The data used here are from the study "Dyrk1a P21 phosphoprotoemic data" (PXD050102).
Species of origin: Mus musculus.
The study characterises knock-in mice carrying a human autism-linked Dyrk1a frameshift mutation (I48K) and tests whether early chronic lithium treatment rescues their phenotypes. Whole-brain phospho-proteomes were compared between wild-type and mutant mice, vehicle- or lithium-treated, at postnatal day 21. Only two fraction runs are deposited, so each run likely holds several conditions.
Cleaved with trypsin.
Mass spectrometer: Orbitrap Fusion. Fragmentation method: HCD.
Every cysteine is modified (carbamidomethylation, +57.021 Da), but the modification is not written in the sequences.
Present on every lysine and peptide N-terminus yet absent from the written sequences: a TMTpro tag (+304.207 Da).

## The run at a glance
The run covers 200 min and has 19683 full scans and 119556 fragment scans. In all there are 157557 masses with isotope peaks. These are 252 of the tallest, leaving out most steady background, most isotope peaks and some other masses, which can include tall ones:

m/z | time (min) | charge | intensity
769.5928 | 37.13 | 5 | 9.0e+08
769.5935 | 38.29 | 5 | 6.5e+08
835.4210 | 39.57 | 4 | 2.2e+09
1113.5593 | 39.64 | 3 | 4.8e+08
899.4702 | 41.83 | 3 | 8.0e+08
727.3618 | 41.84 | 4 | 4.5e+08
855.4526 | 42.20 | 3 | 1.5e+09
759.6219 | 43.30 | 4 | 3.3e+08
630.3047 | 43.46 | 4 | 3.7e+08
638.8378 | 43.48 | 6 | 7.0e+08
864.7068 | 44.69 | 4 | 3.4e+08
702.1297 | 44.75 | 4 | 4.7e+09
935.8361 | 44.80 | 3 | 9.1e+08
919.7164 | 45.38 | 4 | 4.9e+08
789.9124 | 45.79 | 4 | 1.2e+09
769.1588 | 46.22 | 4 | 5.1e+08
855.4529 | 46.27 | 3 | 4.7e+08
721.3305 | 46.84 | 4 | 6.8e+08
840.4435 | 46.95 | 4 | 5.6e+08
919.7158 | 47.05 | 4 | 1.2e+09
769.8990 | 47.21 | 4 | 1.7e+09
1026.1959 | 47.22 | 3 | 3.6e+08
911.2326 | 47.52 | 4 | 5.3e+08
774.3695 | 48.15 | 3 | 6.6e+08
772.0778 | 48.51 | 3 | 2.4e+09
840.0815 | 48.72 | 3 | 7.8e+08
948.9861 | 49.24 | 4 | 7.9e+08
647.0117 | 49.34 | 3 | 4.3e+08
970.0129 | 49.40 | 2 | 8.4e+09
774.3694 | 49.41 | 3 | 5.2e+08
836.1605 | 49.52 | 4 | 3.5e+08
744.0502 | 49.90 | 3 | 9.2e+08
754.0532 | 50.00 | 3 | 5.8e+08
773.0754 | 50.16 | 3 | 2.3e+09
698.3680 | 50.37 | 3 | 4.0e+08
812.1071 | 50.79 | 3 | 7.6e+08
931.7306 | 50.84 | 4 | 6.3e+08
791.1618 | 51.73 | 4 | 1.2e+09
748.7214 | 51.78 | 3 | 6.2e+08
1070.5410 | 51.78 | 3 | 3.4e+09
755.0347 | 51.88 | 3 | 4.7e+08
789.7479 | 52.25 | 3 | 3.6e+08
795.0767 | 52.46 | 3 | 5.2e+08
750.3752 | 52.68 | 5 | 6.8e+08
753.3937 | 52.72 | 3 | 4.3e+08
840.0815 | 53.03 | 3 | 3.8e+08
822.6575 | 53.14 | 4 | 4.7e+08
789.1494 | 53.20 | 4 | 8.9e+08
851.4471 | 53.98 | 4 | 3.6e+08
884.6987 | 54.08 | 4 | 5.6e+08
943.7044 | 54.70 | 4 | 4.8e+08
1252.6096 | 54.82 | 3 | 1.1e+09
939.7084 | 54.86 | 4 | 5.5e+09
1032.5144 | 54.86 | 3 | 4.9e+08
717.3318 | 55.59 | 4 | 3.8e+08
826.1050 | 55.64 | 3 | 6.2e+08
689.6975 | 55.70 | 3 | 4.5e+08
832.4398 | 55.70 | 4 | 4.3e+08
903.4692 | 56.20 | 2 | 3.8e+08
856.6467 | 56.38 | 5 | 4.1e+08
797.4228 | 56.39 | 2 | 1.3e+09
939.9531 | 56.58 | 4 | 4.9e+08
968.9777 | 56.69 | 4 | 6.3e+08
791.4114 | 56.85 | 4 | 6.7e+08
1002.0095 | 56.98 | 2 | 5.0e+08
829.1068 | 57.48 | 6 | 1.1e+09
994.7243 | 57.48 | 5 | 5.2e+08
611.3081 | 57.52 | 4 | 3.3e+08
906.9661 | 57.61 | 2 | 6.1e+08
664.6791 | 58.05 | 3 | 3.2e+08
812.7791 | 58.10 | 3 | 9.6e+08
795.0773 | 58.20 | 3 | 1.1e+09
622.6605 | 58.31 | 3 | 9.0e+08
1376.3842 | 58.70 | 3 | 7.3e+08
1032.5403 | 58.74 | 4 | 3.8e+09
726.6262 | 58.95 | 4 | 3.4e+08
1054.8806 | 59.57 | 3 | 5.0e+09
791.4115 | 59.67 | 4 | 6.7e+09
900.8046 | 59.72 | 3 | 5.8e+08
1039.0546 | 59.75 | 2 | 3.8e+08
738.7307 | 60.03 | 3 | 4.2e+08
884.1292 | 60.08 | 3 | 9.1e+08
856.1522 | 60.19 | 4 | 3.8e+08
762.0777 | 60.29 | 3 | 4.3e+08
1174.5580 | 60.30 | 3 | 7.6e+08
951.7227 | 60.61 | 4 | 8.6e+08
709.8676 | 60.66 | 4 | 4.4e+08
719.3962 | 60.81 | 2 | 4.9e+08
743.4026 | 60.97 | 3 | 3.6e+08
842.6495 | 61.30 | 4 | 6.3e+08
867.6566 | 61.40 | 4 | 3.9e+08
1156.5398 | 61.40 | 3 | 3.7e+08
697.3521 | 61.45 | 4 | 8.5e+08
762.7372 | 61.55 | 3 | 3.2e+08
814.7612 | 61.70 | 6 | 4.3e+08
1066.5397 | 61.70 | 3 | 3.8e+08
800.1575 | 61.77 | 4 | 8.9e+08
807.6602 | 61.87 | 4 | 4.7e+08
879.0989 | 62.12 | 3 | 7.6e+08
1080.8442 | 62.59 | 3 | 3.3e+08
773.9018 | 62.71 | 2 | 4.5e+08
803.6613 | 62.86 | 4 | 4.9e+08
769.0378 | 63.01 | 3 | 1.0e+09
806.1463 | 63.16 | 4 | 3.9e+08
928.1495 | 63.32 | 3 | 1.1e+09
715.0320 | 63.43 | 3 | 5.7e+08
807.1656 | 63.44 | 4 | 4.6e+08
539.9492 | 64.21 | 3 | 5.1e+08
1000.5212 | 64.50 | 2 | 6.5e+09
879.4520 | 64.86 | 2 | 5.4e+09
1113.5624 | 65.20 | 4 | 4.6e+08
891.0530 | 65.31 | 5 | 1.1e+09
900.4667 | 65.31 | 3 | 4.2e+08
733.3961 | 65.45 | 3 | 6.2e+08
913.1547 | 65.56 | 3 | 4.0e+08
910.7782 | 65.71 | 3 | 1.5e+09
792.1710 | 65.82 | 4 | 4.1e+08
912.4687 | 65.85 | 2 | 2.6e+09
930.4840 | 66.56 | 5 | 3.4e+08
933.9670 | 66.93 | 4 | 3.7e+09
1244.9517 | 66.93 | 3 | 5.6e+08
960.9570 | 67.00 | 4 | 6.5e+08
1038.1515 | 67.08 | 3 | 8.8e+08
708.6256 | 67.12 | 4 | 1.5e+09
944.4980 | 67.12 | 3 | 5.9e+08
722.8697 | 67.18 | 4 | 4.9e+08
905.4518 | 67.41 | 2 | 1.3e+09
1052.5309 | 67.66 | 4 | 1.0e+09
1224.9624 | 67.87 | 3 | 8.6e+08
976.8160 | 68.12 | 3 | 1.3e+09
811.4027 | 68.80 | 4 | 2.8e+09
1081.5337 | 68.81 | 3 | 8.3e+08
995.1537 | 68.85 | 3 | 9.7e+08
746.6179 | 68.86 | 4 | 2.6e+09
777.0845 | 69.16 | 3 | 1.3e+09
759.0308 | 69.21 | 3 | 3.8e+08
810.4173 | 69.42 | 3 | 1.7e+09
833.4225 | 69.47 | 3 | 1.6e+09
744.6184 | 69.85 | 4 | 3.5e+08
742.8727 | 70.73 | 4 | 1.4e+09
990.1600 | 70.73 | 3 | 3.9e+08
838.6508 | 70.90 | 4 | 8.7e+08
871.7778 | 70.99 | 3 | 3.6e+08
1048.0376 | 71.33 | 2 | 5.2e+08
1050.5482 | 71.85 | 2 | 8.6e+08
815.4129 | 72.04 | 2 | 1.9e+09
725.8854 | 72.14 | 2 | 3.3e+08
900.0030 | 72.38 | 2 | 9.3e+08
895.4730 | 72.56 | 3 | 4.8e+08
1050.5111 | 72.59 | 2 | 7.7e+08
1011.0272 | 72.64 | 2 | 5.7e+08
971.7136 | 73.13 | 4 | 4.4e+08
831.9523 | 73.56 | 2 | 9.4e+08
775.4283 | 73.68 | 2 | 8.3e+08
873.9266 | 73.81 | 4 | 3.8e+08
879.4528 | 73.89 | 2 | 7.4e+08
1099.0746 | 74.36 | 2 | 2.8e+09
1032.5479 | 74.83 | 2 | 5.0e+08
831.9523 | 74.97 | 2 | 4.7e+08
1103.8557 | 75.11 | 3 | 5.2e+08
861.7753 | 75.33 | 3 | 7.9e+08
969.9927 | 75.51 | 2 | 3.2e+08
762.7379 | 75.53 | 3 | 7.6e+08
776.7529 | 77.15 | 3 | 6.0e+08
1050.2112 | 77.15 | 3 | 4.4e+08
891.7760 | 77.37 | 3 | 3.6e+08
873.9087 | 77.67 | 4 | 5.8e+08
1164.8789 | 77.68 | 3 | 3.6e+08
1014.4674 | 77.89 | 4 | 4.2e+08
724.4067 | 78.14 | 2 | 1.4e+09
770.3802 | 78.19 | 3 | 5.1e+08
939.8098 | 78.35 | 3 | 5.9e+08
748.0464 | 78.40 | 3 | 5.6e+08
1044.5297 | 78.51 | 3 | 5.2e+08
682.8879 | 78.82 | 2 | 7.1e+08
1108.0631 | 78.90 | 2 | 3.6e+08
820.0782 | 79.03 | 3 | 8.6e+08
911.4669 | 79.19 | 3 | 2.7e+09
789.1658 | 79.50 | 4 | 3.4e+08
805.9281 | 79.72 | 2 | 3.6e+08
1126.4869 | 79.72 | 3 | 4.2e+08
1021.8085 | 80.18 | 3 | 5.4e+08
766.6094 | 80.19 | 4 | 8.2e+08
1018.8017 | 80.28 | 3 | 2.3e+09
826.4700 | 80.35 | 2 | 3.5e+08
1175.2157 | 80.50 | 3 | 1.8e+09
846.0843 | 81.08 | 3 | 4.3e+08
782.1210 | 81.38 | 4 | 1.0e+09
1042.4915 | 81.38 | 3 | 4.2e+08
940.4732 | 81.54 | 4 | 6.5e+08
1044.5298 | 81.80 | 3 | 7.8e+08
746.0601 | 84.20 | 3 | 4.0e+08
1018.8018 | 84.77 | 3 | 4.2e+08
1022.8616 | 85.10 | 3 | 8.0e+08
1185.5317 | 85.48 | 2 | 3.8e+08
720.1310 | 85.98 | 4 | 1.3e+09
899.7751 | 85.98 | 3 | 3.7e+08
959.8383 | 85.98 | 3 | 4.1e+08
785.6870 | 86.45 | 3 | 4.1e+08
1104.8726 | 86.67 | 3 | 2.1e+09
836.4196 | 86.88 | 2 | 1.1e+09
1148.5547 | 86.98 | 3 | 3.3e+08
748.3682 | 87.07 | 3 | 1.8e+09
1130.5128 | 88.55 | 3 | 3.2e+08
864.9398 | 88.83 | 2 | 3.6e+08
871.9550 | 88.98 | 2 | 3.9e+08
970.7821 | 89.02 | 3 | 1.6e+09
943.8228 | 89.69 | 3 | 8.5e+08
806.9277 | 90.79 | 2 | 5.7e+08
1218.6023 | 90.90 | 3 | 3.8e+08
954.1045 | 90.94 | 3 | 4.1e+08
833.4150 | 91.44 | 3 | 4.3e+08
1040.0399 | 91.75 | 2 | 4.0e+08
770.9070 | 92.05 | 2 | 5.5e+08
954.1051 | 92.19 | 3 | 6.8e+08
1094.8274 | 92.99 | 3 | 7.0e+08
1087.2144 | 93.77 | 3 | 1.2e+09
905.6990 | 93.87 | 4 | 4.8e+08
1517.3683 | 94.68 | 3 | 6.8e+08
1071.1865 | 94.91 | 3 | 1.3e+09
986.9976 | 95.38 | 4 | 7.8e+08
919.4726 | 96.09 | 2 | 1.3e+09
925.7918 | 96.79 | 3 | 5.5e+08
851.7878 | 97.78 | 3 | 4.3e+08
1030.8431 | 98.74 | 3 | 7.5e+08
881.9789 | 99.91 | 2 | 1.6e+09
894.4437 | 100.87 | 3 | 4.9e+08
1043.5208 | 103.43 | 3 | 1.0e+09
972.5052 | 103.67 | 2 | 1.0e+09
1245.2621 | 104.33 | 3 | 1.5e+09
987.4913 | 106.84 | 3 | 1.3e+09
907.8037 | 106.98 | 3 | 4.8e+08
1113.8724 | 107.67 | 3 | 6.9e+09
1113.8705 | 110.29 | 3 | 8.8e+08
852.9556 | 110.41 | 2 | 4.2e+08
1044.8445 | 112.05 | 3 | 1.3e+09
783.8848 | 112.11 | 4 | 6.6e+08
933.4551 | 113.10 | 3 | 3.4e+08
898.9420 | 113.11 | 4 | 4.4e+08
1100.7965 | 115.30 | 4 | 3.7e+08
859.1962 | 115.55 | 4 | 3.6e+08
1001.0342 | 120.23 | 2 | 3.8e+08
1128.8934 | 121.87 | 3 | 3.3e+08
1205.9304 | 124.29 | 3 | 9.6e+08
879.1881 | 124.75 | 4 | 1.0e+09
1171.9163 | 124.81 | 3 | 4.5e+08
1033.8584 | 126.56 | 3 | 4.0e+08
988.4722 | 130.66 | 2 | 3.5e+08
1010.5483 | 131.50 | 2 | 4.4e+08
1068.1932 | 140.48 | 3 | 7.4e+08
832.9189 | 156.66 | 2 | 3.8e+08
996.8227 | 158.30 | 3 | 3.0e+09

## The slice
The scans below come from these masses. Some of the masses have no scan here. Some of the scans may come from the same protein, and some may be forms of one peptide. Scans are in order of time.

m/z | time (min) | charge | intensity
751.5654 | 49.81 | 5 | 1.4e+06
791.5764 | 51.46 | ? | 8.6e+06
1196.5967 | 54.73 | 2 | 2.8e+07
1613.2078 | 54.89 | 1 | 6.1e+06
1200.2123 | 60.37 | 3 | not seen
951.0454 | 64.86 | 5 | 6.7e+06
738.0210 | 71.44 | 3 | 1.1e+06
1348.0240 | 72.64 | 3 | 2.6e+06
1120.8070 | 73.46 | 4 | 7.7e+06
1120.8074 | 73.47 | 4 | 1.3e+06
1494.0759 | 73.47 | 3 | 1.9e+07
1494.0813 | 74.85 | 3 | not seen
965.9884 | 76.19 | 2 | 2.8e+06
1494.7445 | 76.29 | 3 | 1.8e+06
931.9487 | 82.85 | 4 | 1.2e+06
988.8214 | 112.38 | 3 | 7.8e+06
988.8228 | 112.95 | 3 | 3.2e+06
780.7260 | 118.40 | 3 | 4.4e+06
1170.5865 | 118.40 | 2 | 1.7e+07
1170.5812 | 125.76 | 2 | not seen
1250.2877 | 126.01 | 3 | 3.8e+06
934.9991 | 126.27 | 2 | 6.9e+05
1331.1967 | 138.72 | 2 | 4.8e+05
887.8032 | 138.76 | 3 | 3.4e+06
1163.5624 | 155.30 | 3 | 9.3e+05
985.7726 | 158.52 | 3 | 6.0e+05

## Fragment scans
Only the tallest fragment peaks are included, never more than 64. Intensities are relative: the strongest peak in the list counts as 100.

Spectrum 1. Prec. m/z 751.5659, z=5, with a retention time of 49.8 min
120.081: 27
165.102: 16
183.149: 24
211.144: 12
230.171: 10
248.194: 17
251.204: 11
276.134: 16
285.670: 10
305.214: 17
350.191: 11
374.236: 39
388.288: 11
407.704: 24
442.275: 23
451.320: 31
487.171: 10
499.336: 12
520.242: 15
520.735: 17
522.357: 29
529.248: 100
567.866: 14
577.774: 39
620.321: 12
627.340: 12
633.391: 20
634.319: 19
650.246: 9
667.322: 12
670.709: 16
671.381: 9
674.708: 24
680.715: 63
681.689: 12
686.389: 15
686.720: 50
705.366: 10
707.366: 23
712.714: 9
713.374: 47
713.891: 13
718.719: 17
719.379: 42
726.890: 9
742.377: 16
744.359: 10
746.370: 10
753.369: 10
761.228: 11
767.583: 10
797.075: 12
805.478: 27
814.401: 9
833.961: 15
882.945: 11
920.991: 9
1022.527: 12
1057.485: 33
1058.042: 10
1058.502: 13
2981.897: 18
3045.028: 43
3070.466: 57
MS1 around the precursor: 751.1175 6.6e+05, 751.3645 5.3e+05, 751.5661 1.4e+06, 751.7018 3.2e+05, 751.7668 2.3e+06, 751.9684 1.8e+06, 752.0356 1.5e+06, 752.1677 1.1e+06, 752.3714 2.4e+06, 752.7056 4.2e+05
Ion assignments: 451.320 [y(1)]; 499.336 [y(3)++]; 567.866 [y(4)++]; 882.945 [y(9)++]; 442.275 [b(1)]; 285.670 [b(2)++]; 350.191 [b(3)++]; 814.401 [b(4)]; 407.704 [b(4)++]; 1057.485 [b(6)]; 529.248 [b(6)++]; 577.774 [b(7)++]; 634.319 [b(8)++]; 833.961 [y(9)-H3PO4++]; 920.991 [y(11)-H3PO4++]; 520.242 [b(6)-H2O++]; 520.735 [b(6)-NH3++]; 671.381 [a(3)]; 120.081 [imm. F]; 305.214 [cleaved tag]
Rank 1: HQEDQDPIFQASDSSGYQS(ph)DHNKK (0.90)

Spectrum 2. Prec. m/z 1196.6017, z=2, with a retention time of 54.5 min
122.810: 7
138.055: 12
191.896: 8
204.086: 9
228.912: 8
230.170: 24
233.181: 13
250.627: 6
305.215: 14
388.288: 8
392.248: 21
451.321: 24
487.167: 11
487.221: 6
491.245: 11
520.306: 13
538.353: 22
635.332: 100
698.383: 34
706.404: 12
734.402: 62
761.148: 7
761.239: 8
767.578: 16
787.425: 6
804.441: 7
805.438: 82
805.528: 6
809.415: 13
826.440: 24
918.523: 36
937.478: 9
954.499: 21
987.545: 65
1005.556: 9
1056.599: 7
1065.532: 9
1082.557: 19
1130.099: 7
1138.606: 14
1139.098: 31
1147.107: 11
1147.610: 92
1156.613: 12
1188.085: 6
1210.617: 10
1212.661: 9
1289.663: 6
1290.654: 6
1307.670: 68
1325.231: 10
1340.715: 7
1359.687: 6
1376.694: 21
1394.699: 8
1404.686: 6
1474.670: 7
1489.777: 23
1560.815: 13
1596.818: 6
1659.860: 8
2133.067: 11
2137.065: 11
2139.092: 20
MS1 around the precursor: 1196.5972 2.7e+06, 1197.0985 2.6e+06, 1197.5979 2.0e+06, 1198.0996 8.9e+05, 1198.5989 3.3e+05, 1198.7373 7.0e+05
Ion assignments: 451.321 [y(1)]; 538.353 [y(2)]; 698.383 [y(3)]; 826.440 [y(4)]; 954.499 [y(5)]; 1082.557 [y(6)]; 1210.617 [y(7)]; 1307.670 [y(8)]; 1474.670 [y(9)]; 392.248 [b(1)]; 520.306 [b(2)]; 635.332 [b(3)]; 734.402 [b(4)]; 805.438 [b(5)]; 918.523 [b(6)]; 809.415 [y(4)-NH3]; 937.478 [y(5)-NH3]; 1065.532 [y(6)-NH3]; 1289.663 [y(8)-H2O]; 1290.654 [y(8)-NH3]; 1376.694 [y(9)-H3PO4]; 1489.777 [y(10)-H3PO4]; 1560.815 [y(11)-H3PO4]; 787.425 [b(5)-H2O]; 987.545 [b(7)-H3PO4]; 1212.661 [b(9)-H3PO4]; 1340.715 [b(10)-H3PO4]; 1596.818 [b(12)-H3PO4]; 706.404 [a(4)]; 1147.610 [precursor-H3PO4++]; 1188.085 [precursor-NH3++]; 305.215 [cleaved tag]
Rank 1: SQDVAIS(ph)PQQQQCSK (0.99)

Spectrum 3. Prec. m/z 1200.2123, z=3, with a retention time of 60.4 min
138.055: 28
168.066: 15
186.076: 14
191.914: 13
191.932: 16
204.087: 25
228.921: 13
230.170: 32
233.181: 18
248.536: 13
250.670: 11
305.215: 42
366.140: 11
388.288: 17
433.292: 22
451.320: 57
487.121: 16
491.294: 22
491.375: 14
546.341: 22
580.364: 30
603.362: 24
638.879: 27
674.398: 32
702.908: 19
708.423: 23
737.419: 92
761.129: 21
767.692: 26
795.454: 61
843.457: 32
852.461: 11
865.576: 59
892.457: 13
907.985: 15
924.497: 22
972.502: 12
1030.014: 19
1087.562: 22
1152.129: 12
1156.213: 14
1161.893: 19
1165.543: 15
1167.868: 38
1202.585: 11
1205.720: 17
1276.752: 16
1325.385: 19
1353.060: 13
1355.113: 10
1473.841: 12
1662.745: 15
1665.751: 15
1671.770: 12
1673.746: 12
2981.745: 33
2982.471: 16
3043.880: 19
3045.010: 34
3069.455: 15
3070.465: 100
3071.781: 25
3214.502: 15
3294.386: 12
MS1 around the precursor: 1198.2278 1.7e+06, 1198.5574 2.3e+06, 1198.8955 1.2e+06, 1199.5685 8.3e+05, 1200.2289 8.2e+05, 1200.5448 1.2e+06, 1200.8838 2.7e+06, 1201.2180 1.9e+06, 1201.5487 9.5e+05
Ion assignments: 451.320 [y(1)]; 580.364 [y(2)]; 708.423 [y(3)]; 795.454 [y(4)]; 924.497 [y(5)]; 892.457 [b(11)++]; 305.215 [cleaved tag]
Rank 1: SGENEAQKEDSEDT(ph)GELS(ph)ESQEK (0.40); else S(ph)GENEAQKEDSEDTGELS(ph)ESQEK (0.20); else S(ph)GENEAQKEDS(ph)EDTGELSESQEK (0.10); else SGENEAQKEDS(ph)EDTGELS(ph)ESQEK (0.10)

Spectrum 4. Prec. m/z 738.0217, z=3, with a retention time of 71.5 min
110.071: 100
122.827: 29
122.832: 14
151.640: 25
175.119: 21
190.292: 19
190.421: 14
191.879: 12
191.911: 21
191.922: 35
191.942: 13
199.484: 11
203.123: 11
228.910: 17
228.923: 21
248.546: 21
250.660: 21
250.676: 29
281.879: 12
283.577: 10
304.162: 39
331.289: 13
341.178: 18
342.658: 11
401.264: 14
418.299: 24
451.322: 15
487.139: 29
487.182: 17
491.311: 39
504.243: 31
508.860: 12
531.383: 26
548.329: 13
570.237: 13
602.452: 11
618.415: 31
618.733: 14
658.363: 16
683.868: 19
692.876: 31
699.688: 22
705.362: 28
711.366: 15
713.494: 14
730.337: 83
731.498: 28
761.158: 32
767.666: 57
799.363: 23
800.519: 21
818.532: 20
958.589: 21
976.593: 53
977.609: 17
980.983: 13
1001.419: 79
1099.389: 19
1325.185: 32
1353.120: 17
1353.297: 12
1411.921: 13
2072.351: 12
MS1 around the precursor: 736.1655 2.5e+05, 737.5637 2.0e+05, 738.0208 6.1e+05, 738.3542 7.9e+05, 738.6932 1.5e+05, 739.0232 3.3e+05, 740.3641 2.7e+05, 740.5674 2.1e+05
Ion assignments: 175.119 [y(1)]; 304.162 [y(2)]; 504.243 [y(4)]; 730.337 [y(6)]; 1099.389 [y(9)]; 618.733 [y(10)++]; 418.299 [b(1)]; 531.383 [b(2)]; 618.415 [b(3)]; 731.498 [b(4)]; 818.532 [b(5)]; 976.593 [b(7)]; 658.363 [b(10)++]; 799.363 [y(7)-H3PO4]; 1001.419 [y(9)-H3PO4]; 713.494 [b(4)-H2O]; 800.519 [b(5)-H2O]; 958.589 [b(7)-H2O]; 548.329 [b(8)-H2O++]; 692.876 [b(11)-H3PO4++]; 705.362 [precursor-H3PO4+++]; 110.071 [imm. H]
Rank 1: LISLSASHSDS(ph)PEAEER (0.99)

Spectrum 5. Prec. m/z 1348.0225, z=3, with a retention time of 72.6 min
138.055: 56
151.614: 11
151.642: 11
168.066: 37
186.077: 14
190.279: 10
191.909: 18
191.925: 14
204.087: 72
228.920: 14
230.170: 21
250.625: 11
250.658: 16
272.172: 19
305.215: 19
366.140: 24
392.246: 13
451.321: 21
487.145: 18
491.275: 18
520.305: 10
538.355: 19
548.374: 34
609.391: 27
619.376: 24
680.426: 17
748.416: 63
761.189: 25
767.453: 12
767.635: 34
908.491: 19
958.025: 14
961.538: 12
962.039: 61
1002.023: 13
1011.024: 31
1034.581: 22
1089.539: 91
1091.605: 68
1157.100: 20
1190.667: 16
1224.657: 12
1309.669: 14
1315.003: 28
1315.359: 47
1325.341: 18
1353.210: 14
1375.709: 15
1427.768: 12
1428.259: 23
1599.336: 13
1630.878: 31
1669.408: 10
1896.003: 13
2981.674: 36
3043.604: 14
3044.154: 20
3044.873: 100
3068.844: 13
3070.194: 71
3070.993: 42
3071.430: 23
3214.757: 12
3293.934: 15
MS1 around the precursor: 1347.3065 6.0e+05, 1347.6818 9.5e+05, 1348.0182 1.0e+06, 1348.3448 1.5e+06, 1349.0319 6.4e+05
Ion assignments: 451.321 [y(1)]; 538.355 [y(2)]; 609.391 [y(3)]; 680.426 [y(4)]; 1034.581 [y(7)]; 1091.605 [y(8)]; 1190.667 [y(9)]; 1630.878 [y(13)]; 392.246 [b(1)]; 520.305 [b(2)]; 619.376 [b(3)]; 748.416 [b(4)]; 1089.539 [b(7)]; 1427.768 [y(22)-H3PO4++]; 908.491 [b(11)-H3PO4++]; 958.025 [b(12)-H3PO4++]; 1157.100 [b(16)-H3PO4++]; 305.215 [cleaved tag]; 1428.259 [y(22)-H3PO4++ isotope]
Rank 1: SQVEPEDPKS(ph)QVGPEDPQSQVGPEQAASK as its M+1 isotope (0.98)

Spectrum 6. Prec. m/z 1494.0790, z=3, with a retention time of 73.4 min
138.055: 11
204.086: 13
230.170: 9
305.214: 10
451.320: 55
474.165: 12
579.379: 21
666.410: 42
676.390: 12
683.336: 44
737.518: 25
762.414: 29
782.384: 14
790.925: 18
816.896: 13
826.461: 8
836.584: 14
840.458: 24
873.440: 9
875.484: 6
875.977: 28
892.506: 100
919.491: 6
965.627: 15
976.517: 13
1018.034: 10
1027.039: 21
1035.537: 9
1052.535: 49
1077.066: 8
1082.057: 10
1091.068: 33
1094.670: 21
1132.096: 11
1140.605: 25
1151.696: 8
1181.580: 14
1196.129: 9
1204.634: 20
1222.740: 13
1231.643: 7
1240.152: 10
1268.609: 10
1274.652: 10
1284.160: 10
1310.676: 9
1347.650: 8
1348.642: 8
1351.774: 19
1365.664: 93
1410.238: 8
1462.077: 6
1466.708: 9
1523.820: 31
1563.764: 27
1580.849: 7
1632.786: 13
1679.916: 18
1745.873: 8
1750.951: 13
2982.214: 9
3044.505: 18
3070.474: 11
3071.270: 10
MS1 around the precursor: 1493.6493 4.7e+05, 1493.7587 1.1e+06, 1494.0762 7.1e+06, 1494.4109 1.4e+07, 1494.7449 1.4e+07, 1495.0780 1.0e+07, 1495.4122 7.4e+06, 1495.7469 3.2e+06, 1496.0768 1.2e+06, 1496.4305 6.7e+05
Ion assignments: 451.320 [y(1)]; 579.379 [y(2)]; 666.410 [y(3)]; 892.506 [y(5)]; 1052.535 [y(6)]; 1181.580 [y(7)]; 1268.609 [y(8)]; 1365.664 [y(9)]; 683.336 [y(9)++]; 1466.708 [y(10)]; 1563.764 [y(11)]; 782.384 [y(11)++]; 737.518 [b(1)]; 836.584 [b(2)]; 965.627 [b(3)]; 1094.670 [b(4)]; 1151.696 [b(5)]; 1222.740 [b(6)]; 1351.774 [b(7)]; 676.390 [b(7)++]; 1523.820 [b(9)]; 762.414 [b(9)++]; 1580.849 [b(10)]; 790.925 [b(10)++]; 1679.916 [b(11)]; 840.458 [b(11)++]; 1750.951 [b(12)]; 875.977 [b(12)++]; 919.491 [b(13)++]; 976.517 [b(14)++]; 1027.039 [b(15)++]; 1091.068 [b(16)++]; 1140.605 [b(17)++]; 1204.634 [b(18)++]; 1240.152 [b(19)++]; 875.484 [y(5)-NH3]; 1347.650 [y(9)-H2O]; 1348.642 [y(9)-NH3]; 1632.786 [y(12)-H3PO4]; 816.896 [y(12)-H3PO4++]; 1745.873 [y(13)-H3PO4]; 873.440 [y(13)-H3PO4++]; 1018.034 [b(15)-H2O++]; 1082.057 [b(16)-H2O++]; 1132.096 [b(17)-NH3++]; 1196.129 [b(18)-NH3++]; 1231.643 [b(19)-NH3++]; 1274.652 [b(20)-H2O++]; 1310.676 [b(21)-NH3++]; 1410.238 [b(23)-H3PO4++]; 474.165 [internal PSEC]; 305.214 [cleaved tag]
Rank 1: KVEEGAEGDGVASNTQVQASALS(ph)PTPSECPESQK (0.99)

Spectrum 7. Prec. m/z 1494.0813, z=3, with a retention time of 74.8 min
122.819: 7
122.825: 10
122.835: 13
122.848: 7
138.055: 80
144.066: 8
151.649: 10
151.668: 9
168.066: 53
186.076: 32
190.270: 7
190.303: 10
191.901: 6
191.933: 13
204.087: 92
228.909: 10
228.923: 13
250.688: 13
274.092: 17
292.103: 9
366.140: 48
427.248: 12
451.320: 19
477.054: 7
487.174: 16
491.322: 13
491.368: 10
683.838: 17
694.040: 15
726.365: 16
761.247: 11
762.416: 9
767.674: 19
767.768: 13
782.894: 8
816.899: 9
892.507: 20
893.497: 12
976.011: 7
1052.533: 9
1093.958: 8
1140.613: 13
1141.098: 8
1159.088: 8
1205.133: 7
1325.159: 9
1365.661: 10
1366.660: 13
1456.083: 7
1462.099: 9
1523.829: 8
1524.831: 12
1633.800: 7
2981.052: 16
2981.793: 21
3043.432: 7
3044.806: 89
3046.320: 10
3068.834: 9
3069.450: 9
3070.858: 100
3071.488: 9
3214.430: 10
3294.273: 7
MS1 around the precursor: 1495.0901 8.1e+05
Ion assignments: 451.320 [y(1)]; 892.507 [y(5)]; 1052.533 [y(6)]; 1365.661 [y(9)]; 1523.829 [b(9)]; 762.416 [b(9)++]; 1140.613 [b(17)++]; 816.899 [y(12)-H3PO4++]; 1366.660 [y(9) isotope]; 1524.831 [b(9) isotope]
Rank 1: KVEEGAEGDGVASNTQVQASALS(ph)PTPSECPESQK (0.35); else KVEEGAEGDGVASNTQVQASALSPT(ph)PSECPESQK (0.20)

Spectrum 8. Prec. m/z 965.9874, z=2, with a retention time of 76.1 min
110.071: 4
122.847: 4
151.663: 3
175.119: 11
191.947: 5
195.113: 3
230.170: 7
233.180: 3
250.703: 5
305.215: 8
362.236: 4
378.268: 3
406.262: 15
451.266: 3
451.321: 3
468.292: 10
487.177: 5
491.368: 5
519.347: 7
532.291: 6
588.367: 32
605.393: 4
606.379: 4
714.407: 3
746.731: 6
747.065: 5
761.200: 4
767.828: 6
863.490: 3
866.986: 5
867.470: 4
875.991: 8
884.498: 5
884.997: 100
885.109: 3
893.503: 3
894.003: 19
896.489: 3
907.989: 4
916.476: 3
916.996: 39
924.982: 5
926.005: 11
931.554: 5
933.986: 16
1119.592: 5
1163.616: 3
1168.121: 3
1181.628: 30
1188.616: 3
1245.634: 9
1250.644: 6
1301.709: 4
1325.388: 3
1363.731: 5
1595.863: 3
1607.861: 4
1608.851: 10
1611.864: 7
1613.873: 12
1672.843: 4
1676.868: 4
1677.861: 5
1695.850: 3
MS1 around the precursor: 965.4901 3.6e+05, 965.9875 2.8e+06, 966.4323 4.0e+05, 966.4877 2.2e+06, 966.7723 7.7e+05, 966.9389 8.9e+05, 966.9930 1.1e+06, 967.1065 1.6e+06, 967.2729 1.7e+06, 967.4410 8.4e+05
Ion assignments: 175.119 [y(1)]; 532.291 [y(4)]; 1245.634 [y(11)]; 406.262 [b(1)]; 519.347 [b(2)]; 468.292 [y(4)-CH4SO]; 1181.628 [y(11)-CH4SO]; 588.367 [b(3)-H3PO4]; 1188.616 [b(9)-H3PO4]; 1301.709 [b(10)-H3PO4]; 378.268 [a(1)]; 916.996 [precursor-H3PO4++]; 933.986 [precursor-CH4SO++]; 305.215 [cleaved tag]
Rank 1: TIS(ph)PSTSNNIPLM(ox)R (0.75); else TISPS(ph)TSNNIPLM(ox)R (0.05)

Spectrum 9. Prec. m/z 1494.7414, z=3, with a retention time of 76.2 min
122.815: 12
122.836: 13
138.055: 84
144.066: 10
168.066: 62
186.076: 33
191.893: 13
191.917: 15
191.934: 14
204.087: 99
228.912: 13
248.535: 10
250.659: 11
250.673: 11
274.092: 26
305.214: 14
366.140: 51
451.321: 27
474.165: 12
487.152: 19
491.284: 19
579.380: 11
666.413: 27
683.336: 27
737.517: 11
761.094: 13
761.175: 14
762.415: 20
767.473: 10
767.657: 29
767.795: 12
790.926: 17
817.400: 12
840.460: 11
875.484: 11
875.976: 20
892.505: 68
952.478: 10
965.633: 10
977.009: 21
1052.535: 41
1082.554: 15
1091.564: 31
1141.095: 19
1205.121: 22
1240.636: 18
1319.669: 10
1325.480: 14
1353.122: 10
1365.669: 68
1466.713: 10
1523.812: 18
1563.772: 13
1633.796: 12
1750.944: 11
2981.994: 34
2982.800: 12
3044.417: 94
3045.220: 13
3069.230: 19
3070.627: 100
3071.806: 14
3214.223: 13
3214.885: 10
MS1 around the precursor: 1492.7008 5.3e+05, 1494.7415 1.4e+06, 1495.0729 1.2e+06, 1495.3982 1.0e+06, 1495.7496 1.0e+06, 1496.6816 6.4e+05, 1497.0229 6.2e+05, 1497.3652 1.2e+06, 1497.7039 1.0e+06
Ion assignments: 451.321 [y(1)]; 579.380 [y(2)]; 666.413 [y(3)]; 892.505 [y(5)]; 1052.535 [y(6)]; 1365.669 [y(9)]; 683.336 [y(9)++]; 1466.713 [y(10)]; 1563.772 [y(11)]; 737.517 [b(1)]; 965.633 [b(3)]; 1523.812 [b(9)]; 762.415 [b(9)++]; 790.926 [b(10)++]; 840.460 [b(11)++]; 1750.944 [b(12)]; 875.976 [b(12)++]; 977.009 [b(14)++]; 1091.564 [b(16)++]; 1141.095 [b(17)++]; 1205.121 [b(18)++]; 1240.636 [b(19)++]; 875.484 [y(5)-NH3]; 817.400 [y(12)-NH3++]; 952.478 [y(15)-H3PO4++]; 1082.554 [b(16)-H2O++]; 474.165 [internal PSEC]; 305.214 [cleaved tag]
Rank 1: KVEEGAEGDGVASN(deam)TQVQAS(ph)ALSPTPSECPESQK as its M+1 isotope (0.90)

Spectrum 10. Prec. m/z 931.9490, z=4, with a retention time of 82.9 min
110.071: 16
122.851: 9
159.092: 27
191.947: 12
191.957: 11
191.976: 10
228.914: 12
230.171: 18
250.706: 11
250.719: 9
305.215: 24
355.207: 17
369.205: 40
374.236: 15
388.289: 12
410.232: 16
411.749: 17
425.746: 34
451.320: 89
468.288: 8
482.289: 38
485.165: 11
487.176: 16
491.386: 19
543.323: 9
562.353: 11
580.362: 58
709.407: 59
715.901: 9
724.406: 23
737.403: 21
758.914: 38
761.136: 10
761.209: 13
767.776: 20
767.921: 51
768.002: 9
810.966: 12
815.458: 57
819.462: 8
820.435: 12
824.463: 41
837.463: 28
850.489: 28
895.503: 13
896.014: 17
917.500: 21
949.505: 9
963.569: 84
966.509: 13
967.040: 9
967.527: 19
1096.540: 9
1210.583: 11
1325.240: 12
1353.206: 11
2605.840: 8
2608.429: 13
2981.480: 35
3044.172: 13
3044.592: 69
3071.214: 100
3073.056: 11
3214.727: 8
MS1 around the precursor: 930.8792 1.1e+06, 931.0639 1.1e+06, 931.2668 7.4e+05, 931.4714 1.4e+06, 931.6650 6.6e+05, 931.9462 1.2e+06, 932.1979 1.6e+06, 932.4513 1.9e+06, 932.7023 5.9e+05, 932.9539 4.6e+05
Ion assignments: 451.320 [y(1)]; 580.362 [y(2)]; 709.407 [y(3)]; 355.207 [y(3)++]; 837.463 [y(4)]; 966.509 [y(5)]; 1210.583 [y(7)]; 543.323 [b(2)]; 737.403 [b(4)]; 369.205 [b(4)++]; 850.489 [b(5)]; 425.746 [b(5)++]; 963.569 [b(6)]; 482.289 [b(6)++]; 724.406 [b(11)++]; 767.921 [b(12)++]; 824.463 [b(13)++]; 917.500 [b(14)++]; 967.040 [b(15)++]; 562.353 [y(2)-H2O]; 819.462 [y(4)-H2O]; 820.435 [y(4)-NH3]; 410.232 [y(4)-H2O++]; 758.914 [b(12)-H2O++]; 815.458 [b(13)-H2O++]; 110.071 [imm. H]; 159.092 [imm. W]; 305.215 [cleaved tag]
Rank 1: THGHLIPTGTQSLWVGNS(ph)DEDEEQEEK (0.99)

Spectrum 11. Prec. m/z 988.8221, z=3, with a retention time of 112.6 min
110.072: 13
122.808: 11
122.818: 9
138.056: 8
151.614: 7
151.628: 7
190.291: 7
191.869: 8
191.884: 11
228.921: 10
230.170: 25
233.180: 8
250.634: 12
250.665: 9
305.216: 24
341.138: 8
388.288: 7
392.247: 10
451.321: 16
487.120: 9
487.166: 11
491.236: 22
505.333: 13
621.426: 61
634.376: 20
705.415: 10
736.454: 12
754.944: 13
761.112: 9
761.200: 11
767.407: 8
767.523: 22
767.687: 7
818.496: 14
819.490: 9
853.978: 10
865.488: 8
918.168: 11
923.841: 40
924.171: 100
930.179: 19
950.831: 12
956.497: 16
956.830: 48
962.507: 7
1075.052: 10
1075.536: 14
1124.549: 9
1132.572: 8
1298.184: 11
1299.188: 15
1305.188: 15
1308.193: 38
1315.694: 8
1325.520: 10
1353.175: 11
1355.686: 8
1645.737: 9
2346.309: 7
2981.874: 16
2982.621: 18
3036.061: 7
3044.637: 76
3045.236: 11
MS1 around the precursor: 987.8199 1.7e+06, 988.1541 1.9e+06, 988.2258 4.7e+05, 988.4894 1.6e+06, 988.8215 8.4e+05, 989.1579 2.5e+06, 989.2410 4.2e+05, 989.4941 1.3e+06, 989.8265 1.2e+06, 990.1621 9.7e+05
Ion assignments: 621.426 [y(3)]; 392.247 [b(1)]; 505.333 [b(2)]; 634.376 [b(3)]; 705.415 [b(4)]; 818.496 [b(5)]; 754.944 [b(8)++]; 853.978 [b(10)-H3PO4++]; 305.216 [cleaved tag]
Rank 1: SLEAIEEKES(ph)S(ph)EENGKL (0.90)

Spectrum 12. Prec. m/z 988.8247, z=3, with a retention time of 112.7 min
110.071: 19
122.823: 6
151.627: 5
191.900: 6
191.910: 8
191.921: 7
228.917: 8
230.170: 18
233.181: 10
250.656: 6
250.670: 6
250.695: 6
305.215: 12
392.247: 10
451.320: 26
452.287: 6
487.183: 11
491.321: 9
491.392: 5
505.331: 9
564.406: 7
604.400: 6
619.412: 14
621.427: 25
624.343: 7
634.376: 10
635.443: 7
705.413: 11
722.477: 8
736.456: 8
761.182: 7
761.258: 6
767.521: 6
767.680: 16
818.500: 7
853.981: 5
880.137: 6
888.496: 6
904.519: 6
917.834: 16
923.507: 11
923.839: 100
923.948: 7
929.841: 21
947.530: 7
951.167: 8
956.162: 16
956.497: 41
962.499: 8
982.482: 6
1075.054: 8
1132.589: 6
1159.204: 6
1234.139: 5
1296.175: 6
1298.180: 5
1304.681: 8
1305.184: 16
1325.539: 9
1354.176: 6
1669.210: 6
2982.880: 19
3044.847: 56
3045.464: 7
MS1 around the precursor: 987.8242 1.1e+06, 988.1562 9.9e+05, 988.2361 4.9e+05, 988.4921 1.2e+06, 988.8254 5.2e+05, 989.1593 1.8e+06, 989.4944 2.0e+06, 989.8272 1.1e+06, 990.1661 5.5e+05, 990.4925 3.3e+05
Same precursor as scan 11 and at about the same time. Shared peaks include that scan's b(1), b(2), b(3), b(4), b(5) and y(3).
Ion assignments: 564.406 [y(2)]; 621.427 [y(3)]; 392.247 [b(1)]; 505.331 [b(2)]; 634.376 [b(3)]; 705.413 [b(4)]; 818.500 [b(5)]; 604.400 [y(3)-NH3]; 853.981 [b(10)-H3PO4++]; 305.215 [cleaved tag]
Rank 1: SLEAIEEKES(ph)S(ph)EENGKL (0.90)

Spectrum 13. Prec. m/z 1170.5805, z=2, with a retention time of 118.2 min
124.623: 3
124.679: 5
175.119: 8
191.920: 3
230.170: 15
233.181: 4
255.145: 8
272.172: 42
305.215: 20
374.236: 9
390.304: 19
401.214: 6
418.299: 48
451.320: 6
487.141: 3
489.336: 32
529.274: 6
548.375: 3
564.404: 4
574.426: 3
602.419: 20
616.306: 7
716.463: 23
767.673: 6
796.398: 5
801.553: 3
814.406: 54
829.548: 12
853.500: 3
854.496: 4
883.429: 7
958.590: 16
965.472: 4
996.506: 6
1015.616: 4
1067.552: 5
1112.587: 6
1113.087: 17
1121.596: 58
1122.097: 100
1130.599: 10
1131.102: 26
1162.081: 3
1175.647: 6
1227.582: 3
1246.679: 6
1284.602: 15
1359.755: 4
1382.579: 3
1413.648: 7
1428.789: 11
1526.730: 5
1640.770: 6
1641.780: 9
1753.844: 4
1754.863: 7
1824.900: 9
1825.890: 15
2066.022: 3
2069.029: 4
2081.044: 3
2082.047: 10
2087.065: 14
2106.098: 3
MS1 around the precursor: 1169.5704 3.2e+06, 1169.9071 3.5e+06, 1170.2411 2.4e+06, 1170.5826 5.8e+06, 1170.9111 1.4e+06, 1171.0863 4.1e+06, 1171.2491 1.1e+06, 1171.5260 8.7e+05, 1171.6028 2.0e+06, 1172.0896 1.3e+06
Ion assignments: 175.119 [y(1)]; 272.172 [y(2)]; 401.214 [y(3)]; 529.274 [y(4)]; 616.306 [y(5)]; 814.406 [y(7)]; 1382.579 [y(12)]; 418.299 [b(1)]; 489.336 [b(2)]; 602.419 [b(3)]; 716.463 [b(4)]; 829.548 [b(5)]; 958.590 [b(6)]; 1015.616 [b(7)]; 1175.647 [b(8)]; 1246.679 [b(9)]; 1359.755 [b(10)]; 255.145 [y(2)-NH3]; 796.398 [y(7)-H2O]; 883.429 [y(8)-H3PO4]; 996.506 [y(9)-H3PO4]; 1067.552 [y(10)-H3PO4]; 1227.582 [y(11)-H3PO4]; 1284.602 [y(12)-H3PO4]; 1413.648 [y(13)-H3PO4]; 1526.730 [y(14)-H3PO4]; 1640.770 [y(15)-H3PO4]; 1753.844 [y(16)-H3PO4]; 1824.900 [y(17)-H3PO4]; 1428.789 [b(11)-H3PO4]; 390.304 [a(1)]; 574.426 [a(3)]; 801.553 [a(5)]; 1121.596 [precursor-H3PO4++]; 1162.081 [precursor-NH3++]; 305.215 [cleaved tag]; 1122.097 [precursor-H3PO4++ isotope]; 1641.780 [y(15)-H3PO4 isotope]; 1825.890 [y(17)-H3PO4 isotope]
Rank 1: IALNLEGCALS(ph)PTSQEPR (0.99)

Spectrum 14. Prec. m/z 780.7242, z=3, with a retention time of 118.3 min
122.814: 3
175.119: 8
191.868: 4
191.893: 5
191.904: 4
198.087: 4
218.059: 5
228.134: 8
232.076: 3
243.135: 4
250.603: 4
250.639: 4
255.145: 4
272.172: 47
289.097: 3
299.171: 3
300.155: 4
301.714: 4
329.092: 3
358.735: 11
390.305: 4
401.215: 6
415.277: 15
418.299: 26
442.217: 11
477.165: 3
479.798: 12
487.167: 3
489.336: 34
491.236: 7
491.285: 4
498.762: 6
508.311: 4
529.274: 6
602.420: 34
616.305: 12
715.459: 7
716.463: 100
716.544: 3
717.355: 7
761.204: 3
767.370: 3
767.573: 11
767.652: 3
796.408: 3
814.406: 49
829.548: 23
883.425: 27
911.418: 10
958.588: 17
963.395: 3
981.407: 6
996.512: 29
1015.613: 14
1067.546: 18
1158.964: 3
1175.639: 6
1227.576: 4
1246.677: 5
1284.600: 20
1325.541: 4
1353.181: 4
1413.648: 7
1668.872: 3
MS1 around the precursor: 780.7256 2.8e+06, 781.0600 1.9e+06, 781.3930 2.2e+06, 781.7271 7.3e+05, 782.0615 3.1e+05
The same neutral mass as scan 13, at another charge and at about the same time. Recurring here: scan 13's b(8), b(9), y(1), y(2), y(3), y(4), y(5) and y(7).
Ion assignments: 175.119 [y(1)]; 272.172 [y(2)]; 401.215 [y(3)]; 529.274 [y(4)]; 616.305 [y(5)]; 717.355 [y(6)]; 814.406 [y(7)]; 981.407 [y(8)]; 418.299 [b(1)]; 489.336 [b(2)]; 602.420 [b(3)]; 716.463 [b(4)]; 829.548 [b(5)]; 958.588 [b(6)]; 1015.613 [b(7)]; 1175.639 [b(8)]; 1246.677 [b(9)]; 255.145 [y(2)-NH3]; 883.425 [y(8)-H3PO4]; 963.395 [y(8)-H2O]; 442.217 [y(8)-H3PO4++]; 996.512 [y(9)-H3PO4]; 498.762 [y(9)-H3PO4++]; 1067.546 [y(10)-H3PO4]; 1227.576 [y(11)-H3PO4]; 1284.600 [y(12)-H3PO4]; 1413.648 [y(13)-H3PO4]; 390.305 [a(1)]; 218.059 [internal GC]; 228.134 [internal LN]; 232.076 [internal CA]; 243.135 [internal LE]; 289.097 [internal GCA]; 299.171 [internal ALN]; 300.155 [internal LEG]
Rank 1: IALNLEGCALS(ph)PTSQEPR (0.99)

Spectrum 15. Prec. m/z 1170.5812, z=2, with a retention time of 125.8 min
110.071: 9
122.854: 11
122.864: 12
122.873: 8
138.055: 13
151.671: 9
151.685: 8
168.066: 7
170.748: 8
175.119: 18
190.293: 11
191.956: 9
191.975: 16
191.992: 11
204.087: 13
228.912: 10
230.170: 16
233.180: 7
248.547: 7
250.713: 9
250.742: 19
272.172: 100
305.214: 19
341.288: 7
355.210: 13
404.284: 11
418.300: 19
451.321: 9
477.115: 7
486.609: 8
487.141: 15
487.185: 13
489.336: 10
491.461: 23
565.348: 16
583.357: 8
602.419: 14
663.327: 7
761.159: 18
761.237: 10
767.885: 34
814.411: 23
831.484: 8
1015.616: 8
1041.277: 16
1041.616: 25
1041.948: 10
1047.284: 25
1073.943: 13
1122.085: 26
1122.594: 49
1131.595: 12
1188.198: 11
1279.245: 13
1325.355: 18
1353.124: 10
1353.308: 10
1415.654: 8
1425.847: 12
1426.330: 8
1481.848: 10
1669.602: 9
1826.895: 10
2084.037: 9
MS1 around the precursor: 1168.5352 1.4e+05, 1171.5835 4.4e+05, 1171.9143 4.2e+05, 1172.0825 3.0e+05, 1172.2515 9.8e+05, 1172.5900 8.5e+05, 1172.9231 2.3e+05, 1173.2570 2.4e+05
The same precursor as scan 13, but 8 min later. Recurring here: scan 13's b(1), b(2), b(3), b(7), y(1), y(2) and y(7).
Ion assignments: 175.119 [y(1)]; 272.172 [y(2)]; 814.411 [y(7)]; 418.300 [b(1)]; 489.336 [b(2)]; 602.419 [b(3)]; 1015.616 [b(7)]; 305.214 [cleaved tag]
Rank 1: IALNLEGCALS(ph)PTSQEPR (0.90)

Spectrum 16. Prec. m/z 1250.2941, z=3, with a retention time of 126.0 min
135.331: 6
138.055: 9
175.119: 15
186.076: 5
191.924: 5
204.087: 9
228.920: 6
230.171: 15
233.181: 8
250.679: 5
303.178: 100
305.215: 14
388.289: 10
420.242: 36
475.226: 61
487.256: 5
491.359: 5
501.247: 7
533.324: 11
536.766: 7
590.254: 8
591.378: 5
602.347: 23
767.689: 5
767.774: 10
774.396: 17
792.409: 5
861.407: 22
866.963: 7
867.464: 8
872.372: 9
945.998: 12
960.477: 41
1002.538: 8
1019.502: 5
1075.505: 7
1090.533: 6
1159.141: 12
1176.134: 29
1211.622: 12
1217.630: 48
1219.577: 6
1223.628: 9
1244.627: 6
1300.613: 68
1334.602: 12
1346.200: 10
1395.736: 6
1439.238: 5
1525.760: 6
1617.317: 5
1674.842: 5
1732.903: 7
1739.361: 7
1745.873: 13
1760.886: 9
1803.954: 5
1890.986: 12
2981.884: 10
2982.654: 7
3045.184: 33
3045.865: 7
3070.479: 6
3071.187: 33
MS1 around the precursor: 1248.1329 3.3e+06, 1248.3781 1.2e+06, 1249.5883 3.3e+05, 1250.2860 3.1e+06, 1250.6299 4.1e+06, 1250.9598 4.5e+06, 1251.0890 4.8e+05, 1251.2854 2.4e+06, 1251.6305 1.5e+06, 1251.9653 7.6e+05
Ion assignments: 175.119 [y(1)]; 303.178 [y(2)]; 475.226 [y(4)]; 590.254 [y(5)]; 861.407 [y(8)]; 960.477 [y(9)]; 1075.505 [y(10)]; 1300.613 [y(12)]; 1732.903 [y(13)]; 866.963 [y(13)++]; 1803.954 [y(14)]; 1890.986 [y(15)]; 945.998 [y(15)++]; 1002.538 [y(16)++]; 1159.141 [y(19)++]; 1395.736 [y(24)++]; 1439.238 [y(25)++]; 420.242 [b(1)]; 533.324 [b(2)]; 872.372 [b(5)]; 602.347 [b(3)-H3PO4]; 774.396 [b(5)-H3PO4]; 1019.502 [b(8)-H3PO4]; 1090.533 [b(9)-H3PO4]; 1219.577 [b(10)-H3PO4]; 1334.602 [b(11)-H3PO4]; 1760.886 [b(15)-H3PO4]; 1176.134 [b(18)-H3PO4++]; 1346.200 [b(21)-H3PO4++]; 1674.842 [b(28)-H3PO4++]; 1217.630 [precursor-H3PO4+++]; 591.378 [internal SAK]; 305.215 [cleaved tag]; 867.464 [y(13)++ isotope]
Rank 1: DLS(ph)GDSGTAEDLSLLSAKPQDVGTLDGDQR (0.98)

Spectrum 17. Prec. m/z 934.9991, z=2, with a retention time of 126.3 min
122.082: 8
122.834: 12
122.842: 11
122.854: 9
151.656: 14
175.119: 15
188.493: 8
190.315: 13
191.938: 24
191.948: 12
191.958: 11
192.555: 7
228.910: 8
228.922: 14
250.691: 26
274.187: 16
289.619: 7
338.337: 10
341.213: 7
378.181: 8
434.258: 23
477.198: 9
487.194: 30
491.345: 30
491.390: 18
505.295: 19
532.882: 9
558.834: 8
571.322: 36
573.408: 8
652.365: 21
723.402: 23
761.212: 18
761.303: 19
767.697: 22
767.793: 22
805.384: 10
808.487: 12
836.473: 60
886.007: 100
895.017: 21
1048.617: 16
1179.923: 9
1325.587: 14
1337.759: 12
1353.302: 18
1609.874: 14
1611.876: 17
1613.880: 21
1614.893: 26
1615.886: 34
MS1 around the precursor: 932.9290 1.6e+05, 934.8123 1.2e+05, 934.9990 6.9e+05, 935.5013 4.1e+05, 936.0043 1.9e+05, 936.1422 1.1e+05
Ion assignments: 175.119 [y(1)]; 274.187 [y(2)]; 571.322 [y(5)]; 434.258 [b(1)]; 505.295 [b(2)]; 652.365 [b(3)]; 723.402 [b(4)]; 1048.617 [y(10)-H3PO4]; 1337.759 [y(13)-H3PO4]; 886.007 [precursor-H3PO4++]
Rank 1: EAFAIVPVS(ph)PAEVR (0.99)

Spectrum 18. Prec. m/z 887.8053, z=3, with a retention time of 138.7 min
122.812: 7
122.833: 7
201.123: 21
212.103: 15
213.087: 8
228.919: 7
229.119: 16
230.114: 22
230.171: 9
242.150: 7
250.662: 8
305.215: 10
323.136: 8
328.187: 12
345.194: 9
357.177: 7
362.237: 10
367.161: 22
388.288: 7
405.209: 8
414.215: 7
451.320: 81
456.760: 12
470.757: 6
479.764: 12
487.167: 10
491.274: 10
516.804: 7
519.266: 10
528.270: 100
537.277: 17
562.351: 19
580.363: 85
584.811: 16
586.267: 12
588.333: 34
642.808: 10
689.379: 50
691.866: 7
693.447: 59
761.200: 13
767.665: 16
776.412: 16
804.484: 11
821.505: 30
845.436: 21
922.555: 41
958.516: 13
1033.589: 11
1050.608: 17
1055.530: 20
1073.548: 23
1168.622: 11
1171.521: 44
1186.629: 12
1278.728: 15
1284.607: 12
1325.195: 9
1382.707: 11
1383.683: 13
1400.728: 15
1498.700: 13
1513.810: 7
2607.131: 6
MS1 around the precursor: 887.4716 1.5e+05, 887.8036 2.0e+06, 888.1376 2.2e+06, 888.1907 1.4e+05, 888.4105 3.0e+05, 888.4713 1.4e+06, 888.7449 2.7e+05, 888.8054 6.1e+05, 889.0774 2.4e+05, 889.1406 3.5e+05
Ion assignments: 451.320 [y(1)]; 580.363 [y(2)]; 693.447 [y(3)]; 821.505 [y(4)]; 922.555 [y(5)]; 1050.608 [y(6)]; 1278.728 [y(8)]; 362.237 [b(1)]; 588.333 [b(3)]; 689.379 [b(4)]; 776.412 [b(5)]; 1171.521 [b(8)]; 1284.607 [b(9)]; 1383.683 [b(10)]; 1498.700 [b(11)]; 562.351 [y(2)-H2O]; 804.484 [y(4)-NH3]; 1033.589 [y(6)-NH3]; 516.804 [y(6)-H2O++]; 845.436 [b(6)-H3PO4]; 958.516 [b(7)-H3PO4]; 1073.548 [b(8)-H3PO4]; 1186.629 [b(9)-H3PO4]; 1400.728 [b(11)-H3PO4]; 1513.810 [b(12)-H3PO4]; 201.123 [internal LD-CO]; 212.103 [internal QT-H2O]; 229.119 [internal LD]; 230.114 [internal QT]; 242.150 [internal IQ]; 328.187 [internal DLV]; 357.177 [internal DIQ]; 305.215 [cleaved tag]
Rank 1: GPETSS(ph)LDLVDIQTQLEK (0.98)

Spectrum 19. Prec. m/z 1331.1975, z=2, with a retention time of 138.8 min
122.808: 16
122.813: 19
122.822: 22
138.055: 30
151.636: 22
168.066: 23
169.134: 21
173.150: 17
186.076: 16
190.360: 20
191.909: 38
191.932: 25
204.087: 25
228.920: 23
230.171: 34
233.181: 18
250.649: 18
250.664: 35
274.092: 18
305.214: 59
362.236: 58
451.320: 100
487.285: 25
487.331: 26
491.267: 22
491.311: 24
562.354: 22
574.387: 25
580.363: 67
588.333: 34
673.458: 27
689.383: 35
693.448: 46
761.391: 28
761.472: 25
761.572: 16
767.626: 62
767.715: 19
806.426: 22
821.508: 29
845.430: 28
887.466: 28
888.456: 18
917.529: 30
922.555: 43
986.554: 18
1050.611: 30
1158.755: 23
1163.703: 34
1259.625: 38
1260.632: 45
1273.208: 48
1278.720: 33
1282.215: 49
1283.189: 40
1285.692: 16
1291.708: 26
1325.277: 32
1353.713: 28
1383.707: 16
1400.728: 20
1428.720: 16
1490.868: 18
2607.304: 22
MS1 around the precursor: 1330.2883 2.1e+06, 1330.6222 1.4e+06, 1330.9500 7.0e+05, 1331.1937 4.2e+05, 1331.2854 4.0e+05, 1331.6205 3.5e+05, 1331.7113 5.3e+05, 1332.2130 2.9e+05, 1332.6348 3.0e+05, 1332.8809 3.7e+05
Same neutral mass as scan 18, at another charge and at about the same time. Shared peaks include scan 18's b(4), y(1), y(2), y(3), y(4), y(5), y(6) and y(8).
Ion assignments: 451.320 [y(1)]; 580.363 [y(2)]; 693.448 [y(3)]; 821.508 [y(4)]; 922.555 [y(5)]; 1050.611 [y(6)]; 1163.703 [y(7)]; 1278.720 [y(8)]; 1490.868 [y(10)]; 362.236 [b(1)]; 588.333 [b(3)]; 689.383 [b(4)]; 562.354 [y(2)-H2O]; 845.430 [b(6)-H3PO4]; 1285.692 [b(10)-H3PO4]; 1400.728 [b(11)-H3PO4]; 1282.215 [precursor-H3PO4++]; 305.214 [cleaved tag]
Rank 1: GPETSS(ph)LDLVDIQTQLEK (0.50); else GPETS(ph)SLDLVDIQTQLEK (0.45)

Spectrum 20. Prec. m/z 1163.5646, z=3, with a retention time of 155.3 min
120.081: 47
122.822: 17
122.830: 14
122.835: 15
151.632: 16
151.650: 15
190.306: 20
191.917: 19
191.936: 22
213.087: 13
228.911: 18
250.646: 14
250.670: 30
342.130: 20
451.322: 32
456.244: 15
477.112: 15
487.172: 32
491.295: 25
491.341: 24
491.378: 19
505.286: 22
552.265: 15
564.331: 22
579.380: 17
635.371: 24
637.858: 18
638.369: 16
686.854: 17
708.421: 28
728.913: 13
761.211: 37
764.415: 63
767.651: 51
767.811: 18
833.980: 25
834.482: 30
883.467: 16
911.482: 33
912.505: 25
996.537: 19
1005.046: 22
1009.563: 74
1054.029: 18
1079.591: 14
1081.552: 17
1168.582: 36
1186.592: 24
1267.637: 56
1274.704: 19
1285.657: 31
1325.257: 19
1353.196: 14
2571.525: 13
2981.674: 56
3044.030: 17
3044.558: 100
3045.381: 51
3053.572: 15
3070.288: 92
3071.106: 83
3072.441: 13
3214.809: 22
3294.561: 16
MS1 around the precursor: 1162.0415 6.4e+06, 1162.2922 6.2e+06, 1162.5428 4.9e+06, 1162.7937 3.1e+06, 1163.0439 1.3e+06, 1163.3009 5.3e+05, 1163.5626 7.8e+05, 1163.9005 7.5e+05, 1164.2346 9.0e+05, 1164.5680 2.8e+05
Ion assignments: 451.322 [y(1)]; 579.380 [y(2)]; 708.421 [y(3)]; 912.505 [y(5)]; 1009.563 [y(6)]; 505.286 [y(6)++]; 686.854 [y(9)++]; 564.331 [b(3)]; 635.371 [b(4)]; 764.415 [b(5)]; 911.482 [b(6)]; 1186.592 [b(9)]; 1285.657 [b(10)]; 1274.704 [y(9)-H3PO4]; 637.858 [y(9)-H3PO4++]; 1081.552 [b(8)-H2O]; 1168.582 [b(9)-H2O]; 1267.637 [b(10)-H2O]; 342.130 [internal PDE]; 552.265 [internal PDEPL]; 120.081 [imm. F]
Rank 1: TASAEFSTSVPDEPLLS(ph)PVS(ph)PGFEQK (0.90)

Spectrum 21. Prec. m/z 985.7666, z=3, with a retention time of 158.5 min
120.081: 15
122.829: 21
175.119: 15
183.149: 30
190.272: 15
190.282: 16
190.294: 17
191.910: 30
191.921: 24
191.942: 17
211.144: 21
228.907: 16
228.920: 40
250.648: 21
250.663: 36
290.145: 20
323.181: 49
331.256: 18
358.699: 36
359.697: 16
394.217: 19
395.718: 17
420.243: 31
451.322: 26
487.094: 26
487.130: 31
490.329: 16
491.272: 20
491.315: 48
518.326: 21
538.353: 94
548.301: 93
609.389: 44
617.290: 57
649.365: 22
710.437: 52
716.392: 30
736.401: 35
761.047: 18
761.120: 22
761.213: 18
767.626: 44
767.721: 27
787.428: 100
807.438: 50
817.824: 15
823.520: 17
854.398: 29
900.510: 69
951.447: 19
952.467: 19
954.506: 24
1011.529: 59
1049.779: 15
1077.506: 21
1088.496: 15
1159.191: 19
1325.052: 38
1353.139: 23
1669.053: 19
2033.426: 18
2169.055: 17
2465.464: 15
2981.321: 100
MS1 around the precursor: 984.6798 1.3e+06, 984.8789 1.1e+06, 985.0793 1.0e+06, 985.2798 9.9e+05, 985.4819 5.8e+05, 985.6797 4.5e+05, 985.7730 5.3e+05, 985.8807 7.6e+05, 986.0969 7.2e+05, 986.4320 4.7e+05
Ion assignments: 175.119 [y(1)]; 290.145 [y(2)]; 617.290 [y(5)]; 518.326 [b(2)]; 649.365 [b(3)]; 736.401 [b(4)]; 807.438 [b(5)]; 954.506 [b(6)]; 1011.529 [b(7)]; 854.398 [y(8)-H3PO4]; 951.447 [y(9)-H3PO4]; 490.329 [a(2)]; 120.081 [imm. F]
Rank 1: NVMSAFGLTDDQVS(ph)GPPS(ph)APTEDR (0.75); else NVMSAFGLT(ph)DDQVSGPPS(ph)APTEDR (0.10)

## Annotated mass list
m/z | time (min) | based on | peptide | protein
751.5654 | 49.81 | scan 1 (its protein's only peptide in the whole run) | HQEDQDPIFQASDSSGYQS(ph)DHNKK | Polr1f (rests on one peptide)
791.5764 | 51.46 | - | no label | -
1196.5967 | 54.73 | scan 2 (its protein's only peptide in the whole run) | SQDVAIS(ph)PQQQQCSK | Edc3 (rests on one peptide)
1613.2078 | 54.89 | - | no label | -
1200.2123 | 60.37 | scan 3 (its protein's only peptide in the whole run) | SGENEAQKEDSEDT(ph)GELS(ph)ESQEK (only a guess) | Sh3bgr, if the peptide is right (rests on one peptide)
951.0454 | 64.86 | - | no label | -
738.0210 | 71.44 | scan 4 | LISLSASHSDS(ph)PEAEER | Prkd1
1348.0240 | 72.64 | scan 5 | SQVEPEDPKS(ph)QVGPEDPQSQVGPEQAASK as its M+1 isotope | Ogfr
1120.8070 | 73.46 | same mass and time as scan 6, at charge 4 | KVEEGAEGDGVASNTQVQASALS(ph)PTPSECPESQK | Ogfr
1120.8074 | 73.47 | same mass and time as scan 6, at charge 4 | KVEEGAEGDGVASNTQVQASALS(ph)PTPSECPESQK | Ogfr
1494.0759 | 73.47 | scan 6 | KVEEGAEGDGVASNTQVQASALS(ph)PTPSECPESQK | Ogfr
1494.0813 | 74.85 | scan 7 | KVEEGAEGDGVASNTQVQASALS(ph)PTPSECPESQK (only a guess) | Ogfr, if the peptide is right
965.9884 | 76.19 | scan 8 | TIS(ph)PSTSNNIPLM(ox)R (uncertain) | Prkd1 (or a close relative), if the peptide is right
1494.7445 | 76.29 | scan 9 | KVEEGAEGDGVASN(deam)TQVQAS(ph)ALSPTPSECPESQK as its M+1 isotope | Ogfr
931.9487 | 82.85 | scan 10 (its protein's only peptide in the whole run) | THGHLIPTGTQSLWVGNS(ph)DEDEEQEEK | Ankrd49 (rests on one peptide)
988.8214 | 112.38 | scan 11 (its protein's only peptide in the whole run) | SLEAIEEKES(ph)S(ph)EENGKL | Plcl1 (rests on one peptide)
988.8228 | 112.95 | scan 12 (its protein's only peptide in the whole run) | SLEAIEEKES(ph)S(ph)EENGKL | Plcl1 (rests on one peptide)
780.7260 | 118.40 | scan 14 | IALNLEGCALS(ph)PTSQEPR | Ogfr
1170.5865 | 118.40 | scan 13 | IALNLEGCALS(ph)PTSQEPR | Ogfr
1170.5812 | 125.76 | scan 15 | IALNLEGCALS(ph)PTSQEPR | Ogfr
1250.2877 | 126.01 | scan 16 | DLS(ph)GDSGTAEDLSLLSAKPQDVGTLDGDQR | Ogfr
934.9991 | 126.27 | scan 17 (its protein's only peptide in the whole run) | EAFAIVPVS(ph)PAEVR | Itpr1 (rests on one peptide)
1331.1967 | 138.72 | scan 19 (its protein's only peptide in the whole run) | GPETSS(ph)LDLVDIQTQLEK (site uncertain) | Pex5l (rests on one peptide)
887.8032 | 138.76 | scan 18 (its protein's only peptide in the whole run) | GPETSS(ph)LDLVDIQTQLEK | Pex5l (rests on one peptide)
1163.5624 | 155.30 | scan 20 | TASAEFSTSVPDEPLLS(ph)PVS(ph)PGFEQK | Prkd1
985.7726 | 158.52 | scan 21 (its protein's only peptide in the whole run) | NVMSAFGLTDDQVS(ph)GPPS(ph)APTEDR (site uncertain) | Tfg (rests on one peptide)

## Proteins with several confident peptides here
- Scans 4 and 20: 2 peptides of Serine/threonine-protein kinase D1 (Prkd1, Q62101). These scans cover residues 215-240 and 890-906 of its 918 residues. Scan 8 may belong here too.
- Scans 5, 6, 9, 13, 14, 15 and 16: 4 peptides of Opioid growth factor receptor (Ogfr, Q99PG2). These scans cover residues 325-354, 393-410, 430-463 and 572-600 of its 633 residues. Scan 7 may belong here too.